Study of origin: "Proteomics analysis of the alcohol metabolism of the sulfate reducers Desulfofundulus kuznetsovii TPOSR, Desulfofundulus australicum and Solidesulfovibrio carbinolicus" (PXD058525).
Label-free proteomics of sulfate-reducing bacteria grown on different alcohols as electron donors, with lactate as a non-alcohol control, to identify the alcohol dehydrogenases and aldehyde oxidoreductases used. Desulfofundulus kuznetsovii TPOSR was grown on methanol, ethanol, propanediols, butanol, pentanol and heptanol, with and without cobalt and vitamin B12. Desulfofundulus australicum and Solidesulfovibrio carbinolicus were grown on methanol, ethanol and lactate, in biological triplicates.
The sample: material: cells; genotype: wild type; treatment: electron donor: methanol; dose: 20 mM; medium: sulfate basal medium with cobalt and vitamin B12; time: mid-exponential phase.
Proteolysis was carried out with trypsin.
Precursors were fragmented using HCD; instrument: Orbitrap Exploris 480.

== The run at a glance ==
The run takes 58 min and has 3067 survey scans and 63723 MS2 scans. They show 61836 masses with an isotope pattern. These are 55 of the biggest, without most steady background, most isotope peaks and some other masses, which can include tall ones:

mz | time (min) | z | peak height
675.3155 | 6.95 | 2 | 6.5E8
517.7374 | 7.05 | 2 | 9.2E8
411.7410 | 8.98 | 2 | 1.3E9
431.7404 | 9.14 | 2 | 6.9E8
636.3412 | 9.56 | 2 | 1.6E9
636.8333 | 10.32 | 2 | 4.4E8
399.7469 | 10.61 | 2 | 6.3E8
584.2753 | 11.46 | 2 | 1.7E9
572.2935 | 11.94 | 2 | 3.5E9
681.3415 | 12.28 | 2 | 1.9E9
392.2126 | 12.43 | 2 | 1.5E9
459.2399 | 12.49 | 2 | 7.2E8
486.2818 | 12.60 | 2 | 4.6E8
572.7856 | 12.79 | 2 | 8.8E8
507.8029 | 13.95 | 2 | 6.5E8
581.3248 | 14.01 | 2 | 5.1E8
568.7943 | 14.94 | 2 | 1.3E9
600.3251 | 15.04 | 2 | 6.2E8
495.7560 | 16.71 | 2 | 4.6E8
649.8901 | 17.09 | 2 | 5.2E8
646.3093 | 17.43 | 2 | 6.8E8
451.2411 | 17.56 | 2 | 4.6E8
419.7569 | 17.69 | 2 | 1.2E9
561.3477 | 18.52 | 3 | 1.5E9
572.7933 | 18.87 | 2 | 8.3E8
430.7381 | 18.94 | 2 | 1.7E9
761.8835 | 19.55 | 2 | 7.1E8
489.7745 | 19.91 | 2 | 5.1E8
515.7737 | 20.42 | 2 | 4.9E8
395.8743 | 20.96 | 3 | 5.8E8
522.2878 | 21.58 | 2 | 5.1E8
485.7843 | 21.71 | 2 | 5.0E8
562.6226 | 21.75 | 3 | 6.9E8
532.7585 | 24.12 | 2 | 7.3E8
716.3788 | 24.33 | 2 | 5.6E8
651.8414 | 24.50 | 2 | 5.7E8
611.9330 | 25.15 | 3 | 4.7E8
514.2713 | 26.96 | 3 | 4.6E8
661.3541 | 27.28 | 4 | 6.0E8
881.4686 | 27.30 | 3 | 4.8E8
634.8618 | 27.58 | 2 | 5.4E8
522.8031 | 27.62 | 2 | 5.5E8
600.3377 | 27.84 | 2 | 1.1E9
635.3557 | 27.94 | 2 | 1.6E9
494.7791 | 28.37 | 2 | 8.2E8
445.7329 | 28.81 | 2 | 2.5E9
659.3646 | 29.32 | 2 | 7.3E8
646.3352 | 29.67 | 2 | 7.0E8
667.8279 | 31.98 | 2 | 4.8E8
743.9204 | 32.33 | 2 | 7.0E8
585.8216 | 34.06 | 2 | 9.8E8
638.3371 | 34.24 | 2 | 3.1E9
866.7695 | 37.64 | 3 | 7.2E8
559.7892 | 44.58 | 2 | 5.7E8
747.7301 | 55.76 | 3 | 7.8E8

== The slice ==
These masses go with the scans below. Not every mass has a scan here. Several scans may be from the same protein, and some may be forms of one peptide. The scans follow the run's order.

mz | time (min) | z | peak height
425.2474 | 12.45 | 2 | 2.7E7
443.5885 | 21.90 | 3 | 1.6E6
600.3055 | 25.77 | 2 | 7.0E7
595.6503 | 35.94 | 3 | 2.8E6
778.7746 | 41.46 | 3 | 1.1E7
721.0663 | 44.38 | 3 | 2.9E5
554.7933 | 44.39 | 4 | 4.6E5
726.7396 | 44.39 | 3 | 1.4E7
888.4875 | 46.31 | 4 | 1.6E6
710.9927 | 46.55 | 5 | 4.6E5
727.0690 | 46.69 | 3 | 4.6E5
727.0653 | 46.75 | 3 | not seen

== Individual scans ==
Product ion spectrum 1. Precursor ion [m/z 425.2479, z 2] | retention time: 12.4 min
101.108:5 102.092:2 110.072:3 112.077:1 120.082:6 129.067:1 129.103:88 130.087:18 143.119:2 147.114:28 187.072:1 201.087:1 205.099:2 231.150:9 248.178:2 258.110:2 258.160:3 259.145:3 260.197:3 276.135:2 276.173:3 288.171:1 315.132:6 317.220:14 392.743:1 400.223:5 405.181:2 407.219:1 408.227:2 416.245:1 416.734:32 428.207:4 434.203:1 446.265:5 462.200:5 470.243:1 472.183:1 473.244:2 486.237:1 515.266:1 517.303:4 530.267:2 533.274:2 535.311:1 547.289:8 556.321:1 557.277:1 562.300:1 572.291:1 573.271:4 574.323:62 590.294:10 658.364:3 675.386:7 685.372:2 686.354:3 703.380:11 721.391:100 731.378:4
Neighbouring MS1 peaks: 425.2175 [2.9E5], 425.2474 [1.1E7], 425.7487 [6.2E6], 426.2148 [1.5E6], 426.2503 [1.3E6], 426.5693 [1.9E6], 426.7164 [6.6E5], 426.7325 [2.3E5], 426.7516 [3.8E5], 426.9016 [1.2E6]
Matched peaks:
101.108  a1
120.082  imm F
129.067  int. GA
129.103  y1-H2O
130.087  y1-NH3
147.114  y1
187.072  int. EG
201.087  int. AE
205.099  int. FG
248.178  a2
258.110  int. GAE
258.160  b2-H2O
259.145  b2-NH3
260.197  y2
276.135  int. FGA
276.173  b2
315.132  int. GAEG
317.220  y3
405.181  int. FGAE
416.245  parent-H2O(2+)
416.734  parent-NH3(2+)
446.265  y4
515.266  b5-H2O
517.303  y5
533.274  b5
562.300  a6
572.291  b6-H2O
573.271  b6-NH3
574.323  y6
590.294  b6
675.386  a7
685.372  b7-H2O
686.354  b7-NH3
703.380  b7
721.391  y7
Rank 1: KFGAEGIK
Confidence: 0.99
Source protein: Small ribosomal subunit protein uS3 (rpsC, A0A4P6HMI5, Solidesulfovibrio carbinolicus)

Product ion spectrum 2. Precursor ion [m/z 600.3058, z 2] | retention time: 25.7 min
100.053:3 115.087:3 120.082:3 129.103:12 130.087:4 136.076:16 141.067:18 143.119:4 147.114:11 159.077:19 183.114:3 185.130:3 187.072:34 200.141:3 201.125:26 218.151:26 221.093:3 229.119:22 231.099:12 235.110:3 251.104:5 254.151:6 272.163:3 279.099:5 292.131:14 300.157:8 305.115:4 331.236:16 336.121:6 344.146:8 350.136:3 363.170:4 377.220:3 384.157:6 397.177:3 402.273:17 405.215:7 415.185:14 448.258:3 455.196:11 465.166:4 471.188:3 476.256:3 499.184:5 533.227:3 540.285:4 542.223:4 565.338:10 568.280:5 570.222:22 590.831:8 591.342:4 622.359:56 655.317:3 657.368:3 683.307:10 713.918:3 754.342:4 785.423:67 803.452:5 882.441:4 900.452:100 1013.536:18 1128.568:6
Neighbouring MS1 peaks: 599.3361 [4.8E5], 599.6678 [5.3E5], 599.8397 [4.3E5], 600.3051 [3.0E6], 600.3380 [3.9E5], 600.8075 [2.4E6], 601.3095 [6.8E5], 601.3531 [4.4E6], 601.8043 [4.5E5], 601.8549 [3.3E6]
Matched peaks:
129.103  y1-H2O
130.087  y1-NH3
136.076  imm Y
147.114  y1
159.077  a2
185.130  int. AI
187.072  b2
200.141  y2-H2O
201.125  y2-NH3
218.151  y2
221.093  int. YG
229.119  int. DI
235.110  int. YA
251.104  int. DY-CO
272.163  a3
279.099  int. DY
292.131  int. GYA
300.157  b3
331.236  y3
336.121  int. DYG
344.146  int. DID
384.157  int. YGY
397.177  b4-H2O
402.273  y4
405.215  int. GYAI
415.185  b4
455.196  int. YGYA
499.184  int. DYGY
565.338  y5
622.359  y6
785.423  y7
882.441  y8-H2O
900.452  y8
1013.536  y9
1128.568  y10
Rank 1: ADIDYGYAIAK
Confidence: 0.99
Source protein: Small ribosomal subunit protein uS3 (rpsC, A0A4P6HMI5, Solidesulfovibrio carbinolicus)

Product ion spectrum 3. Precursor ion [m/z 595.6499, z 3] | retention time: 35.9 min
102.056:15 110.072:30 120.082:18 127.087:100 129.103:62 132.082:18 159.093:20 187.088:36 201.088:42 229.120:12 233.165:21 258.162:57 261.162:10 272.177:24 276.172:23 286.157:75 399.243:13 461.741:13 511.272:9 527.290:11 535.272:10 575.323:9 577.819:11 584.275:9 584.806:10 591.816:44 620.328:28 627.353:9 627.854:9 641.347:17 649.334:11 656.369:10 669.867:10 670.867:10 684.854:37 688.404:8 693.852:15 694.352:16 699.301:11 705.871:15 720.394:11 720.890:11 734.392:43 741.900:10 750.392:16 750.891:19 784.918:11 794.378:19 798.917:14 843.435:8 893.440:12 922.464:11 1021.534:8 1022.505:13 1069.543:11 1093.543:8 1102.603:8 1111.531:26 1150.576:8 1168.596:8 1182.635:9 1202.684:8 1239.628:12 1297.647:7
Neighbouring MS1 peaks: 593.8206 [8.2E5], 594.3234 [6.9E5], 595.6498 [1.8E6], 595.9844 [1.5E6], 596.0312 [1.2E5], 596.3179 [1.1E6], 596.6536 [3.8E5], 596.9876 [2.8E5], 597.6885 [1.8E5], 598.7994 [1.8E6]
Matched peaks:
102.056  imm E
110.072  imm H
120.082  imm F
159.093  imm W
201.088  y2-H2O
258.162  a2
286.157  b2
399.243  b3
584.275  y5
669.867  b11(2+)
693.852  y12(2+)
694.352  y12(2+)+i
699.301  y6
734.392  b12(2+)
750.392  y13(2+)
750.891  y13(2+)+i
794.378  y7-H2O
843.435  y14(2+)
1111.531  y10
1239.628  y11
Rank 1: VWIFKGEILDHEVEA
Confidence: 0.99
Source protein: Small ribosomal subunit protein uS3 (rpsC, A0A4P6HMI5, Solidesulfovibrio carbinolicus)

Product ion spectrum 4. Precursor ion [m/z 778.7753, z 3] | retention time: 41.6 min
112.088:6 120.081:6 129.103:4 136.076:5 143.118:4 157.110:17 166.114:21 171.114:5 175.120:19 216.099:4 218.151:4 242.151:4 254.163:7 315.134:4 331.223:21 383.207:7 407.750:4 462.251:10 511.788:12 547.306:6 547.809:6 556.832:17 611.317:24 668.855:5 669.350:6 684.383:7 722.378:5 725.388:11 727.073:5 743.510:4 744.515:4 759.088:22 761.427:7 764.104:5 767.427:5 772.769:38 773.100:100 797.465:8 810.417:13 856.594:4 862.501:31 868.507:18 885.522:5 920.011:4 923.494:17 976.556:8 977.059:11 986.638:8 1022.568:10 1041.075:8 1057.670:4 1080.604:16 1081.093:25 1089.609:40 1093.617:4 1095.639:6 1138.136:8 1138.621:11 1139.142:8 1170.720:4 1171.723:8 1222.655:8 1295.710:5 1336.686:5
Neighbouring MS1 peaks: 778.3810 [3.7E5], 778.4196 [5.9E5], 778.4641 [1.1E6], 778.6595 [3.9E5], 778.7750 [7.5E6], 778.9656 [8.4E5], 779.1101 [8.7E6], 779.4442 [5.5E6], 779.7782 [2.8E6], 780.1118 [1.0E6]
Matched peaks:
112.088  imm R-NH3
143.118  int. VA-CO
157.110  y1-H2O
166.114  y2(2+)
171.114  int. VA
175.120  y1
242.151  int. QL
254.163  b2
315.134  int. DAQ
331.223  y2
383.207  b3
407.750  y6(2+)
462.251  b8(2+)
511.788  b9(2+)
547.306  b10(2+)
547.809  b10(2+)+i
556.832  y9(2+)
611.317  b5
668.855  b12(2+)
684.383  y5-NH3
725.388  b13(2+)
772.769  parent-H2O(3+)
773.100  parent-NH3(3+)
797.465  y6-NH3
810.417  b7
862.501  y15(2+)
868.507  y7-NH3
885.522  y7
920.011  y16(2+)
923.494  b8
976.556  y17(2+)
977.059  y17(2+)+i
1022.568  b9
1041.075  y18(2+)
1080.604  b19(2+)
1081.093  y19-NH3(2+)
1089.609  y19(2+)
1093.617  b10
1095.639  y9-NH3
1222.655  b11
1295.710  y11-NH3
1336.686  b12
Rank 1: RPEIDAQLVAENIALQLERR
Confidence: 0.99
Source protein: Small ribosomal subunit protein uS3 (rpsC, A0A4P6HMI5, Solidesulfovibrio carbinolicus)

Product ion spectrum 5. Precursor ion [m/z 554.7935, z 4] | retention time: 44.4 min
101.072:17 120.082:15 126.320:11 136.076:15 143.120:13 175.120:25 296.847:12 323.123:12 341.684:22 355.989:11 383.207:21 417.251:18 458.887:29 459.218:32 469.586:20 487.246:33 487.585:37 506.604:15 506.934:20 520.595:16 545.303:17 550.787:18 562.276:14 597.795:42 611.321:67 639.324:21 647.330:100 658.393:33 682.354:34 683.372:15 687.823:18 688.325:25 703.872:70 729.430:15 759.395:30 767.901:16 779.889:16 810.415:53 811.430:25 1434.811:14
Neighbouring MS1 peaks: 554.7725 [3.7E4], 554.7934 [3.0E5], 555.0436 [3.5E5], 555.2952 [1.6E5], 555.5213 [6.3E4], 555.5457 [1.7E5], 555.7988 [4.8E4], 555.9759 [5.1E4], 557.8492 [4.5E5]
Against scan 4, this peptide measures about 118.16 Da lighter. The peaks in common include scan 4's b3, b5, b7 and y1.
Matched peaks:
101.072  imm Q
175.120  y1
341.684  b6(2+)
383.207  b3
417.251  y3
545.303  y4
562.276  y9(2+)
597.795  y10(2+)
611.321  b5
647.330  y11(2+)
658.393  y5
682.354  b6
687.823  b12(2+)
688.325  b12(2+)+i
703.872  y12(2+)
729.430  y6
759.395  y13-NH3(2+)
767.901  y13(2+)
779.889  b14(2+)
810.415  b7
Rank 1: RPEIDAQLVAENIALQLER, carrying a calcium ion in place of two protons (+37.947 Da) at an undetermined site
Confidence: 0.90
Source protein: Small ribosomal subunit protein uS3 (rpsC, A0A4P6HMI5, Solidesulfovibrio carbinolicus)

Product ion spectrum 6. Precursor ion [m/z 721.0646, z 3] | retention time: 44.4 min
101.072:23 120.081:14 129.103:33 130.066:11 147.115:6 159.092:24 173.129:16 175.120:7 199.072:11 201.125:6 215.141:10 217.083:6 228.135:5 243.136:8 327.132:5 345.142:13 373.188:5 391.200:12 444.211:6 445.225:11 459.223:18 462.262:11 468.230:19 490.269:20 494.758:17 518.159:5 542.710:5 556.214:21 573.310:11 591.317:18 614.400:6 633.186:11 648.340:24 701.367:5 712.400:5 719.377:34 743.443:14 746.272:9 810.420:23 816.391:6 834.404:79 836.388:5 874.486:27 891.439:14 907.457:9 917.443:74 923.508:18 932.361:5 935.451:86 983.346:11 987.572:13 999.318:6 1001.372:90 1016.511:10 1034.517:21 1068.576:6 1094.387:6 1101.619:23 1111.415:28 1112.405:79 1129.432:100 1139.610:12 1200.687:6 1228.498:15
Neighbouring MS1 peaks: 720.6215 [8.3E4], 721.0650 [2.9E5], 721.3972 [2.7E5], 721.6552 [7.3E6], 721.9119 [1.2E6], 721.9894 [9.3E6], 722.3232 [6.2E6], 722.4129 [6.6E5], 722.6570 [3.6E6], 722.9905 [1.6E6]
Matched peaks:
101.072  imm Q
175.120  y1
462.262  b8(2+)
712.400  y6
810.420  b7
923.508  b8
1068.576  y9
1139.610  y10
Rank 1: RPEIDAQLVAENIALQ(-17.03)LER
Confidence: 0.25
Alternative assignments: RPEIDAQLVAEN(-17.03)IALQLER [0.10]; anything else [0.65]
Source protein: Small ribosomal subunit protein uS3 (rpsC, A0A4P6HMI5, Solidesulfovibrio carbinolicus), if the peptide is right

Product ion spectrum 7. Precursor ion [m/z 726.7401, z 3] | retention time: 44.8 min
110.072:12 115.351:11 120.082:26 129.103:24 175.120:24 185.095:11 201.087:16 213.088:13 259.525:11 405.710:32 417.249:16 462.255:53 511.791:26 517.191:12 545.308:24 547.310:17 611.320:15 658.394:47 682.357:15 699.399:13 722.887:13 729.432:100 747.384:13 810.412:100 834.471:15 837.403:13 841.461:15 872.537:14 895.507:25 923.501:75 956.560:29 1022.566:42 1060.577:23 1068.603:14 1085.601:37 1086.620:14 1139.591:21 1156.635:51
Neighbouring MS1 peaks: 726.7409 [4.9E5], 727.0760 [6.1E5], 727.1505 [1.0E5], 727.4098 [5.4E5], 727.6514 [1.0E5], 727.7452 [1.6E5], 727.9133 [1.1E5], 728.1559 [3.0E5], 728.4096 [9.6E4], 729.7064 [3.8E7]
Relative to scan 5, the neutral mass is about 37.95 Da lighter. The peaks in common include that scan's b5, b6, b7, y1, y3, y4, y5 and y6.
Matched peaks:
175.120  y1
201.087  int. AE
405.710  b7(2+)
417.249  y3
462.255  b8(2+)
511.791  b9(2+)
545.308  y4
547.310  b10(2+)
611.320  b5
658.394  y5
682.357  b6
729.432  y6
810.412  b7
895.507  a8
923.501  b8
956.560  y8
1022.566  b9
1085.601  y9
1156.635  y10
Rank 1: RPEIDAQLVAENIALQLER
Confidence: 0.99
Source protein: Small ribosomal subunit protein uS3 (rpsC, A0A4P6HMI5, Solidesulfovibrio carbinolicus)

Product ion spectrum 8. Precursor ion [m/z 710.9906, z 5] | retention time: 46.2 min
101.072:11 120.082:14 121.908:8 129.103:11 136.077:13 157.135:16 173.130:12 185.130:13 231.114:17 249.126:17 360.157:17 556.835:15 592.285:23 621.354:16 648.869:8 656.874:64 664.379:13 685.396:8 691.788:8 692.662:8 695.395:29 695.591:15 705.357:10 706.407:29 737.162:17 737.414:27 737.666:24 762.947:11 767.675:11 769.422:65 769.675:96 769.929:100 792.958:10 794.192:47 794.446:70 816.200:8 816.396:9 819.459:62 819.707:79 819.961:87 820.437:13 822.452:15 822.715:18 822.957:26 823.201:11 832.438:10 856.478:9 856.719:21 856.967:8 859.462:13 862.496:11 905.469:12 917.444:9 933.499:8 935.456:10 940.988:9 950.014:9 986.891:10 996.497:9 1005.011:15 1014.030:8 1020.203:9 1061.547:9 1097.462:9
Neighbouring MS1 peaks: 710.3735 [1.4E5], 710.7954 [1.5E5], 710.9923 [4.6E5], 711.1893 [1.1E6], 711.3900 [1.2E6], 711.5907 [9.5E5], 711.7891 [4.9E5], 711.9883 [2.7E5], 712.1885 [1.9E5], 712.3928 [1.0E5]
Matched peaks:
101.072  imm Q
120.082  imm F
249.126  a2
360.157  b3-H2O
556.835  y9(2+)
621.354  y10(2+)
656.874  y11(2+)
705.357  b6
706.407  y12(2+)
762.947  y13(2+)
856.967  b14(2+)
862.496  y15(2+)
905.469  b15-H2O(2+)
940.988  b16-H2O(2+)
1005.011  b17-H2O(2+)
1014.030  b17(2+)
1061.547  b18-H2O(2+)
Rank 1: EFTVEVNEIRRPEIDAQLVAENIALQLERR
Confidence: 0.90
Source protein: Small ribosomal subunit protein uS3 (rpsC, A0A4P6HMI5, Solidesulfovibrio carbinolicus)

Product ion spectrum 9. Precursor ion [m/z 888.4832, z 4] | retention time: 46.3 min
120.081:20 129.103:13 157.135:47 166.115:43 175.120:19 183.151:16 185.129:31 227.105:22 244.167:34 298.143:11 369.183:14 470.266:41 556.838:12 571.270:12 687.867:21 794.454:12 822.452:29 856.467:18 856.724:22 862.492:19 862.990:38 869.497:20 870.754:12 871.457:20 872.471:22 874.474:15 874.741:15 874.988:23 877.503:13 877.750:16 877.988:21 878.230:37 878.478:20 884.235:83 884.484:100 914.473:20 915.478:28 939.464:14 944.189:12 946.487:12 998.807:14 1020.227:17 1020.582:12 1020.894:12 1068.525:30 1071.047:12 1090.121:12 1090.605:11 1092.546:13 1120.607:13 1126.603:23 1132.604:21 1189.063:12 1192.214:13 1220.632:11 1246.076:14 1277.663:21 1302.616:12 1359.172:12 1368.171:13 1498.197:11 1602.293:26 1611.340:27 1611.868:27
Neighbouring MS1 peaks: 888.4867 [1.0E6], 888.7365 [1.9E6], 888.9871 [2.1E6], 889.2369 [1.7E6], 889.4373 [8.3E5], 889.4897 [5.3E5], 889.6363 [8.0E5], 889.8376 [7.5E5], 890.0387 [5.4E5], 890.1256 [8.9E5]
Compared with scan 4, the neutral mass is about 1216.60 Da heavier. Recurring here: scan 4's y1, y2(2+), y9(2+) and y15(2+).
Matched peaks:
120.081  imm F
166.115  y2(2+)
175.120  y1
556.838  y9(2+)
862.492  y15(2+)
862.990  y15(2+)+i
884.235  parent-NH3(4+)
884.484  parent-NH3(4+)+i
914.473  b15(2+)
Rank 1: EFTVEVNEIRRPEIDAQLVAENIALQLERR
Confidence: 0.60
Alternative assignments: anything else [0.40]
Source protein: Small ribosomal subunit protein uS3 (rpsC, A0A4P6HMI5, Solidesulfovibrio carbinolicus), if the peptide is right

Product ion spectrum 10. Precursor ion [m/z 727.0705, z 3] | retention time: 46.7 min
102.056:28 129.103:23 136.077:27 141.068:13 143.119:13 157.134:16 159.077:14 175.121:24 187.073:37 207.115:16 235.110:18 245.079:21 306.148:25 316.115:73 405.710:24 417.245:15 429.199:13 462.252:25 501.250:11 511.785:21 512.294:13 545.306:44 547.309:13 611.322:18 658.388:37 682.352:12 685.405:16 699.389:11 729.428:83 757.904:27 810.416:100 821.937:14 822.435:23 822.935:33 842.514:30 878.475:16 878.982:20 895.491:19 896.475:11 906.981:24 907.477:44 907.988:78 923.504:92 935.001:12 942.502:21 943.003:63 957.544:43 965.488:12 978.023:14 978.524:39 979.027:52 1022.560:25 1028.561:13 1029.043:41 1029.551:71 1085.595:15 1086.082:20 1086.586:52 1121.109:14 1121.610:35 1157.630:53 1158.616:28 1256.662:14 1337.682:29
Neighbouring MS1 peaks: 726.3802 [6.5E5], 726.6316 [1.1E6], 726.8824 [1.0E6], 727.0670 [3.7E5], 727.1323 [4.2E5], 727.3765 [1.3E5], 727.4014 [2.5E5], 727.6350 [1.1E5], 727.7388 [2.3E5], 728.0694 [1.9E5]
Relative to scan 7, this peptide measures about 0.99 Da heavier. Shared peaks include scan 7's b9, b9(2+), b10(2+), y1, y3, y4, y5 and y6. Moved by the same mass: that scan's y8 to 957.544, y9 to 1086.586, y10 to 1157.630.
Matched peaks:
102.056  imm E
175.121  y1
316.115  int. AEN(+0.98)
405.710  b7(2+)
417.245  y3
429.199  int. EIDA
462.252  b8(2+)
511.785  b9(2+)
545.306  y4
547.309  b10(2+)
611.322  b5
658.388  y5
682.352  b6
729.428  y6
810.416  b7
842.514  y7
923.504  b8
957.544  y8
1022.560  b9
1086.586  y9
1157.630  y10
1256.662  y11
1337.682  b12
Rank 1: RPEIDAQLVAEN(+0.98)IALQLER
Confidence: 0.99
Source protein: Small ribosomal subunit protein uS3 (rpsC, A0A4P6HMI5, Solidesulfovibrio carbinolicus)

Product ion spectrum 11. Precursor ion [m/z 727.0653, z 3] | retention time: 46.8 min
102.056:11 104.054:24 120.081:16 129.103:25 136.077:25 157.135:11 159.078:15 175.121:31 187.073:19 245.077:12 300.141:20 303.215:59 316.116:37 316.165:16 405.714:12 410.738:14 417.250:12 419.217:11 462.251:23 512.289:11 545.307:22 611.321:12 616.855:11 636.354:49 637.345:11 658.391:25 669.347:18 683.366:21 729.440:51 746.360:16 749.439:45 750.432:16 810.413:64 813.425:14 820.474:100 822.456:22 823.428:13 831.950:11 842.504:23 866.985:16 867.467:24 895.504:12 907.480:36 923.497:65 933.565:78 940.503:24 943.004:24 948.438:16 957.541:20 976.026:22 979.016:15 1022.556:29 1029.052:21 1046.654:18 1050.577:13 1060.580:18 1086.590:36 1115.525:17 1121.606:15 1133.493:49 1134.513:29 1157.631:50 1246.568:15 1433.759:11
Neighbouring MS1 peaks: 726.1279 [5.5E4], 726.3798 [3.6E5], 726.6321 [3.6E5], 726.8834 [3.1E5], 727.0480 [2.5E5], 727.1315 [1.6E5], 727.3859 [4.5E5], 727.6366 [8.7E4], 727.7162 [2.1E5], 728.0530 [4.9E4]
The same precursor as scan 10 and at about the same time. Shared peaks include scan 10's y3, y4, y5, y6, y7, y8, y9 and y10.
Matched peaks:
102.056  imm E
175.121  y1
316.116  int. AEN(+0.98)
405.714  b7(2+)
417.250  y3
462.251  b8(2+)
545.307  y4
611.321  b5
658.391  y5
669.347  b12(2+)
729.440  y6
810.413  b7
842.504  y7
895.504  a8
923.497  b8
940.503  y8-NH3
957.541  y8
1022.556  b9
1086.590  y9
1157.631  y10
1433.759  b13-NH3
Rank 1: RPEIDAQLVAEN(+0.98)IALQLER
Confidence: 0.99
Source protein: Small ribosomal subunit protein uS3 (rpsC, A0A4P6HMI5, Solidesulfovibrio carbinolicus)

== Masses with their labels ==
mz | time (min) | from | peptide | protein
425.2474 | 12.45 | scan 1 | KFGAEGIK | rpsC
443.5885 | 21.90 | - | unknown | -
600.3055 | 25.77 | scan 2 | ADIDYGYAIAK | rpsC
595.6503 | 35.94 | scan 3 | VWIFKGEILDHEVEA | rpsC
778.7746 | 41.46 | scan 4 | RPEIDAQLVAENIALQLERR | rpsC
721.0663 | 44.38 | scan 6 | RPEIDAQLVAENIALQ(-17.03)LER (only a guess) | rpsC, if the peptide is right
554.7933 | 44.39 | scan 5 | RPEIDAQLVAENIALQLER with a calcium ion in place of two protons (+37.947 Da) (unlocalised) | rpsC
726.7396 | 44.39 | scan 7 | RPEIDAQLVAENIALQLER | rpsC
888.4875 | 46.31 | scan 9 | EFTVEVNEIRRPEIDAQLVAENIALQLERR (uncertain) | rpsC, if the peptide is right
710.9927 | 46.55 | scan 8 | EFTVEVNEIRRPEIDAQLVAENIALQLERR | rpsC
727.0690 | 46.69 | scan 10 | RPEIDAQLVAEN(+0.98)IALQLER | rpsC
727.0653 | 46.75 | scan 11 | RPEIDAQLVAEN(+0.98)IALQLER | rpsC

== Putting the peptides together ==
- Scans 1, 2, 3, 4, 5, 7, 8, 10 and 11: 6 peptides of Small ribosomal subunit protein uS3 (rpsC, A0A4P6HMI5, Solidesulfovibrio carbinolicus). These scans cover residues 97-126, 142-149, 179-189 and 199-213 of its 213 residues. Scans 6 and 9 may belong here too.